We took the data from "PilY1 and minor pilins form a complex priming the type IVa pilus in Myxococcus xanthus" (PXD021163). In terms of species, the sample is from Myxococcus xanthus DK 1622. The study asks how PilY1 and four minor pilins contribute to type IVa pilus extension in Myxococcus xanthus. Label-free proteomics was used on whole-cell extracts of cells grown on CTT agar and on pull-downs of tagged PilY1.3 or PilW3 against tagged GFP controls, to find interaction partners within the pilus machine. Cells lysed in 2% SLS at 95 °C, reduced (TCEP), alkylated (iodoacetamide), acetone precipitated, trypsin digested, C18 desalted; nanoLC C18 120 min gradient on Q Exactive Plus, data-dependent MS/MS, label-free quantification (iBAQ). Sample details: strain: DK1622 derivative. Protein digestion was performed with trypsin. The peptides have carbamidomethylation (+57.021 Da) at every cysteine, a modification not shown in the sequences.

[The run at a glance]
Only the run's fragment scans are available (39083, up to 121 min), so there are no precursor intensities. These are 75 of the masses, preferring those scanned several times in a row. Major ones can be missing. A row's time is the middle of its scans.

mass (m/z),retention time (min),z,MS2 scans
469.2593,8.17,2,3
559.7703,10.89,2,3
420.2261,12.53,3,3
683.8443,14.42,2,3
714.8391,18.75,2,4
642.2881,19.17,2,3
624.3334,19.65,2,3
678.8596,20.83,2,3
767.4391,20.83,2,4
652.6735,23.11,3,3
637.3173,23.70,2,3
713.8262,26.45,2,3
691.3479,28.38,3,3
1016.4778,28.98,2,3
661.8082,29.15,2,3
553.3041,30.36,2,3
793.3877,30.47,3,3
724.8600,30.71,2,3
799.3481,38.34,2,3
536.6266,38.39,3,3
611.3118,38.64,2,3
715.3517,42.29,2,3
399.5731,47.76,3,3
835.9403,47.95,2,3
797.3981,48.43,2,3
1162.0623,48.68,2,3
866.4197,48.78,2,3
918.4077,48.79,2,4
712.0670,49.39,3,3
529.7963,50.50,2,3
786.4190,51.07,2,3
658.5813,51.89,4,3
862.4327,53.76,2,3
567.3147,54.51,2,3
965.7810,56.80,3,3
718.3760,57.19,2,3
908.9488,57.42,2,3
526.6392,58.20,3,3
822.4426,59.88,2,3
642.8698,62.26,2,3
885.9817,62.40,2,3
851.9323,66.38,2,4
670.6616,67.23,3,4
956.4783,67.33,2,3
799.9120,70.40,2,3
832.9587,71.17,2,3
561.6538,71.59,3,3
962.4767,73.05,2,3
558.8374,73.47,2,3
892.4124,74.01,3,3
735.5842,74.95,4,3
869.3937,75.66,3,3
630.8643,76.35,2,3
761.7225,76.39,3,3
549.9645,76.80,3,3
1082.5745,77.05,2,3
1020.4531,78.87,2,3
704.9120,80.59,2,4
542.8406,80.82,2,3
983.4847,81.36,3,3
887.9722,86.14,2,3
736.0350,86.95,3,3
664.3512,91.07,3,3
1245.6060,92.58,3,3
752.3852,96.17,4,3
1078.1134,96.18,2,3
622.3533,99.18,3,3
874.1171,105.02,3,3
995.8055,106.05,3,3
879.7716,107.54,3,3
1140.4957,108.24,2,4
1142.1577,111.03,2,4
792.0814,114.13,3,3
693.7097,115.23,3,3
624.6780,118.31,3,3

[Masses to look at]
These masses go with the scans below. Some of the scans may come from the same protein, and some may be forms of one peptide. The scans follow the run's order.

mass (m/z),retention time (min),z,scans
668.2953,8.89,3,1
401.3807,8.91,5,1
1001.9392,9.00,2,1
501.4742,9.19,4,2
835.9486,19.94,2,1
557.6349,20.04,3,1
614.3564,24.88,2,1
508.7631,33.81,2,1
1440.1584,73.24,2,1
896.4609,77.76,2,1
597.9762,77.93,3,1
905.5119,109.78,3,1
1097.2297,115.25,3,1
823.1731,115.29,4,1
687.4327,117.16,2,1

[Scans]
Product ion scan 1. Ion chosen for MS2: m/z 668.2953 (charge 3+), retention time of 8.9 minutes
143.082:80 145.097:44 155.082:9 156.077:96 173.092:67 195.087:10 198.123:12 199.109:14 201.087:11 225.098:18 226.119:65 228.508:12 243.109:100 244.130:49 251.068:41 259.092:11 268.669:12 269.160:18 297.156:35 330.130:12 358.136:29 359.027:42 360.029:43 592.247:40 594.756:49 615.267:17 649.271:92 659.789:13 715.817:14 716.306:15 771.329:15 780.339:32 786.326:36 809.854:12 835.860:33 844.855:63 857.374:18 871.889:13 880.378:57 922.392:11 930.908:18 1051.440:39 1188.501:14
Candidates:
  AATAEELEHGHAHGPHDSH | 99%
Protein: Peptidyl-prolyl cis-trans isomerase (BHS09_18915, A0AAE6KWD1)
Fragment ions: 156.077 y1 +H; 243.109 y2 +S; 358.136 y3 +D; 592.247 y5 +PH; 649.271 y6 +G; 786.326 y7 +H; 857.374 y8 +A; 1051.440 y10 +GH; 1188.501 y11 +H; 594.756 y11++; 715.817 y13++ +LE; 780.339 y14++ +E; 844.855 y15++ +E; 880.378 y16++ +A; 930.908 y17++ +T; 143.082 b2 +AA; 244.130 b3 +T; 225.098 y2-H2O; 771.329 y14-H2O++; 835.860 y15-H2O++; 226.119 b3-H2O; 297.156 b4-H2O; 871.889 b17-H2O++; 145.097 int(AT-CO); 155.082 int(GP); 173.092 int(AT); 195.087 int(HG); 201.087 int(AE); 259.092 int(EE); 330.130 int(AEE)

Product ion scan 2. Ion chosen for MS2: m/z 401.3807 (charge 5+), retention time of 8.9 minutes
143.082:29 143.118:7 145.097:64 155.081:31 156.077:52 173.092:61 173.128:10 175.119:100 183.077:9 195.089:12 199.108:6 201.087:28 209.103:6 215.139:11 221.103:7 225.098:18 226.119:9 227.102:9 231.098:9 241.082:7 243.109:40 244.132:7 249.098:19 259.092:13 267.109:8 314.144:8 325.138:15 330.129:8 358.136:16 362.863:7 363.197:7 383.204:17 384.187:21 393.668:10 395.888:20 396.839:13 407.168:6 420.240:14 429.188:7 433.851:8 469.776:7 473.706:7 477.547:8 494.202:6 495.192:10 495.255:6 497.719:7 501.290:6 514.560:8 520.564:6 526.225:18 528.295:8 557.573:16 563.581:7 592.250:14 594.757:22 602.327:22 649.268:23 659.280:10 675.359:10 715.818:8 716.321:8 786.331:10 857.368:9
The same neutral mass as scan 1, in a different charge state and at about the same time. Recurring here: scan 1's y2, y3, y5, y6, y7, y8, y11++ and y13++.
Candidates:
  AATAEELEHGHAHGPHDSH | 99%
Protein: Peptidyl-prolyl cis-trans isomerase (BHS09_18915, A0AAE6KWD1)
Fragment ions: 156.077 y1 +H; 243.109 y2 +S; 358.136 y3 +D; 495.192 y4 +H; 592.250 y5 +P; 649.268 y6 +G; 325.138 y6++; 786.331 y7 +H; 393.668 y7++; 857.368 y8 +A; 429.188 y8++; 497.719 y9++ +H; 526.225 y10++ +G; 594.757 y11++ +H; 396.839 y11+++; 659.280 y12++ +E; 715.818 y13++ +L; 477.547 y13+++; 520.564 y14+++ +E; 563.581 y15+++ +E; 143.082 b2 +AA; 244.132 b3 +T; 225.098 y2-H2O; 226.119 b3-H2O; 330.129 int(AEE); 407.168 int(GPHD); 716.321 y13++ iso1

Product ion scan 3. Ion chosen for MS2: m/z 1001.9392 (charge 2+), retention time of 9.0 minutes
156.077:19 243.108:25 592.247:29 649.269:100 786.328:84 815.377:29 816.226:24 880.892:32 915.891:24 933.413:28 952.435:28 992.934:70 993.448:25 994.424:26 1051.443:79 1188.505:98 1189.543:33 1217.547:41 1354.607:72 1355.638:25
Same neutral mass as scan 1, at another charge and at about the same time. Shared peaks include that scan's y1, y2, y5, y6, y7, y10 and y11.
Candidates:
  AATAEELEHGHAHGPHDSH | 90%
Protein: Peptidyl-prolyl cis-trans isomerase (BHS09_18915, A0AAE6KWD1)
Fragment ions: 156.077 y1 +H; 243.108 y2 +S; 592.247 y5 +PHD; 649.269 y6 +G; 786.328 y7 +H; 994.424 y9 +HA; 1051.443 y10 +G; 1188.505 y11 +H; 815.377 b8; 952.435 b9 +H; 1217.547 b12 +GHA; 1354.607 b13 +H; 880.892 b17++; 992.934 prec-H2O++

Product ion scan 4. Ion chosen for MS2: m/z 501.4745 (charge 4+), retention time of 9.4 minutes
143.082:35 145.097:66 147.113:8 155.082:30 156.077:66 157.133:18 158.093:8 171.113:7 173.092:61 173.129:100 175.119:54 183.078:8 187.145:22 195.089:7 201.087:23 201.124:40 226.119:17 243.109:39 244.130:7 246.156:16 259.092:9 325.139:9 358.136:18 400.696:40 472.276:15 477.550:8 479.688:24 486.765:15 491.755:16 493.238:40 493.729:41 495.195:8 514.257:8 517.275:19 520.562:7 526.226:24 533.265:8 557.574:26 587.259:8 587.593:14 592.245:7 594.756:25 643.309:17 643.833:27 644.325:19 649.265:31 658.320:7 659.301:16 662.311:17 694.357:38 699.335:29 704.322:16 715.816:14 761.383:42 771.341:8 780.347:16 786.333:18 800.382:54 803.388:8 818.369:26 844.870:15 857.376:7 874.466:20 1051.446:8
The same neutral mass as scan 2, in a different charge state. The peaks in common include that scan's y6++, y7, y8, y10++, y11++, y13++, y13+++ and y14+++.
Candidates:
  AATAEELEHGHAHGPHDSH | 99%
Protein: Peptidyl-prolyl cis-trans isomerase (BHS09_18915, A0AAE6KWD1)
Fragment ions: 156.077 y1 +H; 243.109 y2 +S; 358.136 y3 +D; 495.195 y4 +H; 592.245 y5 +P; 649.265 y6 +G; 325.139 y6++; 786.333 y7 +H; 857.376 y8 +A; 1051.446 y10 +GH; 526.226 y10++; 594.756 y11++ +H; 715.816 y13++ +LE; 477.550 y13+++; 780.347 y14++ +E; 520.562 y14+++; 844.870 y15++ +E; 587.259 y16+++ +A; 143.082 b2 +AA; 244.130 b3 +T; 587.593 b17+++; 771.341 y14-H2O++; 226.119 b3-H2O

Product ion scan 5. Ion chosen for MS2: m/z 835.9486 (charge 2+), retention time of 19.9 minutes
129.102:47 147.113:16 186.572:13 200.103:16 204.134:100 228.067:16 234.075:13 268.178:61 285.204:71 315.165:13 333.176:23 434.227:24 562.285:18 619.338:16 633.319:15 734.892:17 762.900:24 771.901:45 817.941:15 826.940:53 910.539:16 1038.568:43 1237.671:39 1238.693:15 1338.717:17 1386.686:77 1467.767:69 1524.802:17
Candidates:
  KRPPVMVTEAGATEGK | 99%
Protein: Acetylglutamate kinase (argB, Q1D264)
Fragment ions: 147.113 y1 +K; 204.134 y2 +G; 333.176 y3 +E; 434.227 y4 +T; 562.285 y6 +GA; 633.319 y7 +A; 1386.686 y14; 771.901 y15++ +R; 285.204 b2 +KR; 1038.568 b9; 1237.671 b12 +AGA; 619.338 b12++; 1338.717 b13 +T; 1467.767 b14 +E; 762.900 b15++ +G; 129.102 y1-H2O; 315.165 y3-H2O; 268.178 b2-NH3; 826.940 prec-H2O++; 200.103 int(AGA)

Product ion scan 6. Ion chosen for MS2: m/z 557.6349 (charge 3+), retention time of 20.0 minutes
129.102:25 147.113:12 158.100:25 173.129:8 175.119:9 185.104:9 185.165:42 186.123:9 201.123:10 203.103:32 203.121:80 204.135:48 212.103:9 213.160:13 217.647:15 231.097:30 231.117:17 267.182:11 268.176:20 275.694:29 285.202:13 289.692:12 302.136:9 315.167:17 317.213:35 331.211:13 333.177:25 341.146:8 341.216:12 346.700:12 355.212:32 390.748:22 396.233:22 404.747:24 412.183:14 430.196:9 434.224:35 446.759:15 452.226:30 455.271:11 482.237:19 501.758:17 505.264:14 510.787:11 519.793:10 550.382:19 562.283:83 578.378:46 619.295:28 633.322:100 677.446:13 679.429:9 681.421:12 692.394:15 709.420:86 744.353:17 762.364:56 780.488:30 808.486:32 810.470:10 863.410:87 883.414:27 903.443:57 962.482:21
Same neutral mass as scan 5, in a different charge state and at about the same time. The peaks in common include scan 5's b2, y1, y2, y3, y4, y6 and y7.
Candidates:
  KRPPVMVTEAGATEGK | 99%
Protein: Acetylglutamate kinase (argB, Q1D264)
Fragment ions: 147.113 y1 +K; 204.135 y2 +G; 333.177 y3 +E; 434.224 y4 +T; 505.264 y5 +A; 562.283 y6 +G; 633.322 y7 +A; 762.364 y8 +E; 863.410 y9 +T; 962.482 y10 +V; 285.202 b2 +KR; 578.378 b5 +PPV; 289.692 b5++; 709.420 b6 +M; 355.212 b6++; 808.486 b7 +V; 404.747 b7++; 455.271 b8++ +T; 519.793 b9++ +E; 129.102 y1-H2O; 186.123 y2-H2O; 315.167 y3-H2O; 744.353 y8-H2O; 268.176 b2-NH3; 692.394 b6-NH3; 346.700 b6-NH3++; 396.233 b7-NH3++; 446.759 b8-NH3++; 510.787 b9-H2O++; 550.382 a5; 681.421 a6; 780.488 a7; 173.129 int(VT-CO); 201.123 int(VT); 203.103 int(TE-CO); 203.121 int(VM-CO); 231.097 int(TE); 231.117 int(VM); 302.136 int(TEA)

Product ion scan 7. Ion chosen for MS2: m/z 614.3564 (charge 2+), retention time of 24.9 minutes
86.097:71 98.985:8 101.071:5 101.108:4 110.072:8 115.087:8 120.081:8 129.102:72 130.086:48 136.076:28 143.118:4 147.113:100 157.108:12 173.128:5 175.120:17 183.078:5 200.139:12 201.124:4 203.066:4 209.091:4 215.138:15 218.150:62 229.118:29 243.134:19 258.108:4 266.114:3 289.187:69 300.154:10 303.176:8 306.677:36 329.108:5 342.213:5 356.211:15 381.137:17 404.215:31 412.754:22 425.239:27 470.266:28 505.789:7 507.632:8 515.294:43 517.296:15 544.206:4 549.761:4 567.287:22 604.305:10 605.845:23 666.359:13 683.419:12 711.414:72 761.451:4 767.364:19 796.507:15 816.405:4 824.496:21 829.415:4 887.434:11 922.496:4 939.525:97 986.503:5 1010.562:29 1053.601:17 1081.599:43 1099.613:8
Candidates:
  RVTSAPVLDAAK | 99%
Protein: Acetylglutamate kinase (argB, Q1D264)
Fragment ions: 147.113 y1 +K; 218.150 y2 +A; 289.187 y3 +A; 404.215 y4 +D; 517.296 y5 +L; 515.294 b5; 306.677 b6++ +P; 711.414 b7 +V; 356.211 b7++; 824.496 b8 +L; 412.754 b8++; 939.525 b9 +D; 470.266 b9++; 1010.562 b10 +A; 505.789 b10++; 1081.599 b11 +A; 129.102 y1-H2O; 130.086 y1-NH3; 200.139 y2-H2O; 201.124 y2-NH3; 1053.601 y11-H2O; 922.496 b9-NH3; 683.419 a7; 796.507 a8; 605.845 prec-NH3++; 229.118 int(LD); 258.108 int(DAA); 300.154 int(LDA); 425.239 int(PVLD); 86.097 imm L/I; 101.108 imm K

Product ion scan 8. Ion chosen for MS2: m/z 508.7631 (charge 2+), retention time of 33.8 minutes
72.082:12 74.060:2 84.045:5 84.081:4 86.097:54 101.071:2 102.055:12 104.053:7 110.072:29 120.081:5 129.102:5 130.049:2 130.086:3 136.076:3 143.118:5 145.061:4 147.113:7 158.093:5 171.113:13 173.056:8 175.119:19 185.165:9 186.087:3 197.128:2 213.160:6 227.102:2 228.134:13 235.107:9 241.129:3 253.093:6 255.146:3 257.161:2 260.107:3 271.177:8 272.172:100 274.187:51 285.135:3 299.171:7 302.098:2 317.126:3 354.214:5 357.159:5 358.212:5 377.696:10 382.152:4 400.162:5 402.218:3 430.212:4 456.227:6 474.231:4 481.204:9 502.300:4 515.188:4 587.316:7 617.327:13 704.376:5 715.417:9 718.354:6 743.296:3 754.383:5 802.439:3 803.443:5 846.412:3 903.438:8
Candidates:
  LGGAMLSDPR | 99%
Protein: Acetylglutamate kinase (argB, Q1D264)
Fragment ions: 175.119 y1 +R; 272.172 y2 +P; 474.231 y4 +SD; 587.316 y5 +L; 718.354 y6 +M; 846.412 y8 +GA; 903.438 y9 +G; 171.113 b2 +LG; 228.134 b3 +G; 299.171 b4 +A; 430.212 b5 +M; 158.093 y1-NH3; 255.146 y2-NH3; 143.118 a2; 271.177 a4; 402.218 a5; 186.087 int(GGA); 260.107 int(GAM); 317.126 int(GGAM); 86.097 imm L/I; 104.053 imm M
Probably mixed in: DFHDLDVR/2 at m/z 508.74, with 274.187 y2; 400.162 b3; 502.300 y4; 515.188 b4; 617.327 y5; 743.296 b6; 754.383 y6

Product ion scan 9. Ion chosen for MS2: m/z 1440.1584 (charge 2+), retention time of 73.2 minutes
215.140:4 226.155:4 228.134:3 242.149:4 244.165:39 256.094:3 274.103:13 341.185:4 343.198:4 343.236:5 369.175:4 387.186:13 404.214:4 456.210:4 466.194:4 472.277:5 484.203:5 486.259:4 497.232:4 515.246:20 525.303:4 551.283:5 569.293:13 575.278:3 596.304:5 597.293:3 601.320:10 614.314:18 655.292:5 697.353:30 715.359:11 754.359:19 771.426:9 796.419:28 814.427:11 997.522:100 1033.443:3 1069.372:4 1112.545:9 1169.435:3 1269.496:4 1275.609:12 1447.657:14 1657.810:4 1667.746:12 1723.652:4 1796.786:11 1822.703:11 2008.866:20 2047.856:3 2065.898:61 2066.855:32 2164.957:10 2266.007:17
Candidates:
  GDTLQVTVGPDEGYGDYDPEGIEEVPK | 99%
Protein: Peptidyl-prolyl cis-trans isomerase (BHS09_18915, A0AAE6KWD1)
Fragment ions: 244.165 y2 +PK; 343.236 y3 +V; 472.277 y4 +E; 601.320 y5 +E; 771.426 y7 +GI; 997.522 y9 +PE; 1112.545 y10 +D; 1275.609 y11 +Y; 1447.657 y13 +GD; 1667.746 y15 +GY; 1796.786 y16 +E; 2008.866 y18 +PD; 2065.898 y19 +G; 1033.443 y19++; 2164.957 y20 +V; 2266.007 y21 +T; 274.103 b3 +GDT; 387.186 b4 +L; 515.246 b5 +Q; 614.314 b6 +V; 715.359 b7 +T; 814.427 b8 +V; 226.155 y2-H2O; 256.094 b3-H2O; 369.175 b4-H2O; 497.232 b5-H2O; 596.304 b6-H2O; 597.293 b6-NH3; 697.353 b7-H2O; 796.419 b8-H2O; 215.140 int(TL); 228.134 int(QV); 242.149 int(LQ); 343.198 int(TLQ); 655.292 int(PEGIEE)

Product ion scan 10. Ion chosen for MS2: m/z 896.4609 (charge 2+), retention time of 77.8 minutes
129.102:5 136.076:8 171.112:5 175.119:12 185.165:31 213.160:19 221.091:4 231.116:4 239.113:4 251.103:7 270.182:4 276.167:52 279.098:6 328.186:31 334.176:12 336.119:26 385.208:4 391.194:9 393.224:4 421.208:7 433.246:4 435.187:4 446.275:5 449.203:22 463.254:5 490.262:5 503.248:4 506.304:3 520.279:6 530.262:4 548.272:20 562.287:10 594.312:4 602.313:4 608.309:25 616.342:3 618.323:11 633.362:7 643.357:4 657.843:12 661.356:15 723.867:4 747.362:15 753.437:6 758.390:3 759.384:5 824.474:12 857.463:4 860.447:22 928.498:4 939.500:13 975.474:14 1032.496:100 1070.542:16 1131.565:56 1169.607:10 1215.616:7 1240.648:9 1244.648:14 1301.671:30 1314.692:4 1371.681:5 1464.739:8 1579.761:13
Candidates:
  LVDYGLVGDIEQVDTR | 99%
Protein: Acetylglutamate kinase (argB, Q1D264)
Fragment ions: 175.119 y1 +R; 276.167 y2 +T; 391.194 y3 +D; 490.262 y4 +V; 618.323 y5 +Q; 747.362 y6 +E; 860.447 y7 +I; 975.474 y8 +D; 1032.496 y9 +G; 1131.565 y10 +V; 1244.648 y11 +L; 1301.671 y12 +G; 1464.739 y13 +Y; 1579.761 y14 +D; 213.160 b2 +LV; 328.186 b3 +D; 548.272 b5 +YG; 661.356 b6 +L; 723.867 y13-H2O++; 530.262 b5-H2O; 185.165 a2; 520.279 a5; 633.362 a6; 171.112 int(GL); 221.091 int(YG); 251.103 int(DY-CO); 270.182 int(GLV); 279.098 int(DY); 334.176 int(YGL); 336.119 int(DYG); 385.208 int(LVGD); 433.246 int(YGLV); 435.187 int(VDYG); 449.203 int(DYGL); 136.076 imm Y

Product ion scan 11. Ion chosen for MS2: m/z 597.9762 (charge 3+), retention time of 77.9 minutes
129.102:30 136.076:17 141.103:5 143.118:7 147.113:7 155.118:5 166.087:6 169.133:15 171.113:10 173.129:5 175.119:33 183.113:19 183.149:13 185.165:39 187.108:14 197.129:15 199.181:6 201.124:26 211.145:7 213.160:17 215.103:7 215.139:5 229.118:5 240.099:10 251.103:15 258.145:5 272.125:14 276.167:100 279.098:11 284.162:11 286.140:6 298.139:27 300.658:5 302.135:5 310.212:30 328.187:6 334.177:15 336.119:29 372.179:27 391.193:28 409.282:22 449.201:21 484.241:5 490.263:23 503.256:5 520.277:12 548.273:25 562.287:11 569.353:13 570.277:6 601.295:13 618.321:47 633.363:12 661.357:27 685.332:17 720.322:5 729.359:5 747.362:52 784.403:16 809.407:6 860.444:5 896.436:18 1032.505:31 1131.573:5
Same neutral mass as scan 10, at another charge and at about the same time. Shared peaks include that scan's y2, y3, y4, y5, y6, y7, y9 and y10.
Candidates:
  LVDYGLVGDIEQVDTR | 99%
Protein: Acetylglutamate kinase (argB, Q1D264)
Fragment ions: 175.119 y1 +R; 276.167 y2 +T; 391.193 y3 +D; 490.263 y4 +V; 618.321 y5 +Q; 747.362 y6 +E; 860.444 y7 +I; 1032.505 y9 +GD; 1131.573 y10 +V; 213.160 b2 +LV; 328.187 b3 +D; 548.273 b5 +YG; 661.357 b6 +L; 601.295 y5-NH3; 300.658 y5-H2O++; 729.359 y6-H2O; 185.165 a2; 520.277 a5; 633.363 a6; 143.118 int(GL-CO); 171.113 int(GL); 187.108 int(VD-CO); 201.124 int(DI-CO); 215.103 int(VD); 229.118 int(DI); 251.103 int(DY-CO); 272.125 int(VGD); 279.098 int(DY); 286.140 int(GDI); 334.177 int(YGL); 336.119 int(DYG); 449.201 int(DYGL); 136.076 imm Y
Probably mixed in: HTIFGEVLSGYDVVEK/3 at m/z 598.31, with 147.113 y1; 685.332 b6; 784.403 b7; 809.407 y7; 896.436 y8

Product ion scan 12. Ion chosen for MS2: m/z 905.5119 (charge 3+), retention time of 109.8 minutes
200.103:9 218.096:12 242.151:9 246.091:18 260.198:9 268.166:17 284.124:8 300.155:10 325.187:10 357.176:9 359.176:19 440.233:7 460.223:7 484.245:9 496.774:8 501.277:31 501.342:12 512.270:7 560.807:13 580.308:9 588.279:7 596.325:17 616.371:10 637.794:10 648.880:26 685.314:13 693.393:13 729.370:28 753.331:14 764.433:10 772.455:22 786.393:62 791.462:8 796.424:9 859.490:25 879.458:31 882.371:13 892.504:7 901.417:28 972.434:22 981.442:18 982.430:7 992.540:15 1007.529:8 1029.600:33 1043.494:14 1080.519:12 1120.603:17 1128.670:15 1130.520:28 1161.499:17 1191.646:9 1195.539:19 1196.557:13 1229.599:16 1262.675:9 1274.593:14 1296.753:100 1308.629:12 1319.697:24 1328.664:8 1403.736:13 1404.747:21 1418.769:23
Candidates:
  LHTDLLADLQAAGVPAVGLSGVDAGLIK | 99%
Protein: Acetylglutamate kinase (argB, Q1D264)
Fragment ions: 260.198 y2 +IK; 501.342 y5 +AGL; 616.371 y6 +D; 772.455 y8 +GV; 859.490 y9 +S; 1029.600 y11 +GL; 1128.670 y12 +V; 1296.753 y14 +PA; 648.880 y14++; 580.308 b5; 693.393 b6 +L; 764.433 b7 +A; 879.458 b8 +D; 440.233 b8++; 992.540 b9 +L; 496.774 b9++; 1120.603 b10 +Q; 560.807 b10++; 1191.646 b11 +A; 596.325 b11++; 1262.675 b12 +A; 1319.697 b13 +G; 1418.769 b14 +V; 200.103 int(QA); 242.151 int(LQ); 268.166 int(VPA); 300.155 int(LAD); 325.187 int(AGVP); 357.176 int(DLQ)

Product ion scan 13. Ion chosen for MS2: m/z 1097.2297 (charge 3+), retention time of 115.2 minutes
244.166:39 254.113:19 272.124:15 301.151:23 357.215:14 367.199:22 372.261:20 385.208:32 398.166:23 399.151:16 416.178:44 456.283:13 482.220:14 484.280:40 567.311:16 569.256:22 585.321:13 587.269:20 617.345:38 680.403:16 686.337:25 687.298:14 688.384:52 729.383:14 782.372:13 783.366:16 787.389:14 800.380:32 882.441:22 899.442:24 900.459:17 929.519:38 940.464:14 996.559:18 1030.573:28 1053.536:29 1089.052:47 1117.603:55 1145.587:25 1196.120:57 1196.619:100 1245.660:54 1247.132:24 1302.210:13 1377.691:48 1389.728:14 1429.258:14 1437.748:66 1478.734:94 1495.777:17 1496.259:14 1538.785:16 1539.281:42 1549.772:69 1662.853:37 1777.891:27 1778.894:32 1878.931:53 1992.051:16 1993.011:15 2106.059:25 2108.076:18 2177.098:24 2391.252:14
Candidates:
  NVSDPSSLVTLANLTDLATMESTGAIAGGMKPK | 99%
Protein: Acetylglutamate kinase (argB, Q1D264)
Fragment ions: 244.166 y2 +PK; 372.261 y3 +K; 617.345 y6 +GGM; 688.384 y7 +A; 929.519 y10 +GAI; 1030.573 y11 +T; 1117.603 y12 +S; 1377.691 y14 +ME; 1478.734 y15 +T; 1549.772 y16 +A; 1662.853 y17 +L; 1777.891 y18 +D; 1878.931 y19 +T; 2106.059 y21 +NL; 1053.536 y21++; 2177.098 y22 +A; 1089.052 y22++; 1145.587 y23++ +L; 2391.252 y24 +T; 1196.120 y24++; 1245.660 y25++ +V; 1437.748 y29++; 1538.785 y31++ +SD; 301.151 b3 +NVS; 416.178 b4 +D; 687.298 b7 +PSS; 800.380 b8 +L; 899.442 b9 +V; 398.166 b4-H2O; 399.151 b4-NH3; 782.372 b8-H2O; 1495.777 b15-NH3; 254.113 int(PSS-H2O); 272.124 int(PSS); 385.208 int(PSSL); 484.280 int(PSSLV); 585.321 int(PSSLVT); 1196.619 y24++ iso1; 1539.281 y31++ iso1; 1778.894 y18 iso1

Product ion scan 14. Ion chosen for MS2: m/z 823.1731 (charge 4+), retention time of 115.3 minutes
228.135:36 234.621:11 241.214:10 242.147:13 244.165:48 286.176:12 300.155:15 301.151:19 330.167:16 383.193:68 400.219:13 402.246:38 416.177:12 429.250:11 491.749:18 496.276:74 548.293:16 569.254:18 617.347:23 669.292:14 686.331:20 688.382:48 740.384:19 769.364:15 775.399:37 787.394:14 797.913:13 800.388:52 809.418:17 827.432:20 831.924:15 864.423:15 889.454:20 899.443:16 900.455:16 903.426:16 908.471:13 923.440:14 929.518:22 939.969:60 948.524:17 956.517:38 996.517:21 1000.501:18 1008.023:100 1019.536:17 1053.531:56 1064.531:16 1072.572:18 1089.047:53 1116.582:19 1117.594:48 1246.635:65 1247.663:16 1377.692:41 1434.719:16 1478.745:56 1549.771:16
The same neutral mass as scan 13, at another charge and at about the same time. Shared peaks include scan 13's y7, y10, y12, y14, y15, y16, y21++ and y22++.
Candidates:
  NVSDPSSLVTLANLTDLATMESTGAIAGGMKPK | 99%
Protein: Acetylglutamate kinase (argB, Q1D264)
Fragment ions: 244.165 y2 +PK; 617.347 y6; 688.382 y7 +A; 929.518 y10 +GAI; 1117.594 y12 +ST; 1246.635 y13 +E; 1377.692 y14 +M; 1478.745 y15 +T; 1549.771 y16 +A; 775.399 y16++; 831.924 y17++ +L; 889.454 y18++ +D; 939.969 y19++ +T; 996.517 y20++ +L; 1053.531 y21++ +N; 1089.047 y22++ +A; 301.151 b3 +NVS; 416.177 b4 +D; 800.388 b8; 899.443 b9 +V; 1000.501 b10 +T; 669.292 b7-H2O; 228.135 int(NL); 286.176 int(TLA); 300.155 int(DLA); 330.167 int(LTD); 400.219 int(TLAN)

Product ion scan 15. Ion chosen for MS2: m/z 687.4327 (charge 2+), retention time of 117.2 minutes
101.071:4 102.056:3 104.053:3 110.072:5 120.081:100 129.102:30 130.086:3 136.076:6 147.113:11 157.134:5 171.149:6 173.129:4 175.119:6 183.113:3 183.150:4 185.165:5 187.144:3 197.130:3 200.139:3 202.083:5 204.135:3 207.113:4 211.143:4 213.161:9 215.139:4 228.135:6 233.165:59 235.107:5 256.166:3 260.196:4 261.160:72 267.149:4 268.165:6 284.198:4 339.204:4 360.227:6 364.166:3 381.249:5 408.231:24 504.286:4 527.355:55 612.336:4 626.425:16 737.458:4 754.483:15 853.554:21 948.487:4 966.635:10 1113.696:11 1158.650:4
Candidates:
  LFFLVQVPGLLK | 99%
Protein: Acetylglutamate kinase (argB, Q1D264)
Fragment ions: 147.113 y1 +K; 260.196 y2 +L; 527.355 y5 +PGL; 626.425 y6 +V; 754.483 y7 +Q; 853.554 y8 +V; 966.635 y9 +L; 1113.696 y10 +F; 261.160 b2 +LF; 408.231 b3 +F; 129.102 y1-H2O; 130.086 y1-NH3; 737.458 y7-NH3; 233.165 a2; 185.165 int(LV-CO); 197.130 int(VP); 200.139 int(VQ-CO); 213.161 int(LV); 228.135 int(VQ); 268.165 int(PGL); 284.198 int(GLL); 360.227 int(FLV); 381.249 int(PGLL); 101.071 imm Q; 120.081 imm F

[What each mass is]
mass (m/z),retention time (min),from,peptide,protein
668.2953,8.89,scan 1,AATAEELEHGHAHGPHDSH,Peptidyl-prolyl cis-trans isomerase (A0AAE6KWD1)
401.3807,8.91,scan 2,AATAEELEHGHAHGPHDSH,Peptidyl-prolyl cis-trans isomerase (A0AAE6KWD1)
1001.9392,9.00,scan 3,AATAEELEHGHAHGPHDSH,Peptidyl-prolyl cis-trans isomerase (A0AAE6KWD1)
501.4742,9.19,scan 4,AATAEELEHGHAHGPHDSH,Peptidyl-prolyl cis-trans isomerase (A0AAE6KWD1)
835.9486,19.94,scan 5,KRPPVMVTEAGATEGK,argB
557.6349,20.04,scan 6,KRPPVMVTEAGATEGK,argB
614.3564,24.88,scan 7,RVTSAPVLDAAK,argB
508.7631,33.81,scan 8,LGGAMLSDPR,argB
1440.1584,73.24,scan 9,GDTLQVTVGPDEGYGDYDPEGIEEVPK,Peptidyl-prolyl cis-trans isomerase (A0AAE6KWD1)
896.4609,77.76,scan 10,LVDYGLVGDIEQVDTR,argB
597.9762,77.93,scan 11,LVDYGLVGDIEQVDTR,argB
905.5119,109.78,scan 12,LHTDLLADLQAAGVPAVGLSGVDAGLIK,argB
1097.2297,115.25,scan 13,NVSDPSSLVTLANLTDLATMESTGAIAGGMKPK,argB
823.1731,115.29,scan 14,NVSDPSSLVTLANLTDLATMESTGAIAGGMKPK,argB
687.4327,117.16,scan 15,LFFLVQVPGLLK,argB

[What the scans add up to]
- Scans 1, 2, 3, 4 and 9: 2 peptides of Peptidyl-prolyl cis-trans isomerase (BHS09_18915, A0AAE6KWD1). These scans cover residues 55-81 and 142-160 of its 160 residues.
- Scans 5, 6, 7, 8, 10, 11, 12, 13, 14 and 15: 7 peptides of Acetylglutamate kinase (argB, Q1D264). These scans cover residues 30-39, 86-97, 104-131, 134-165 and 211-255 of its 308 residues.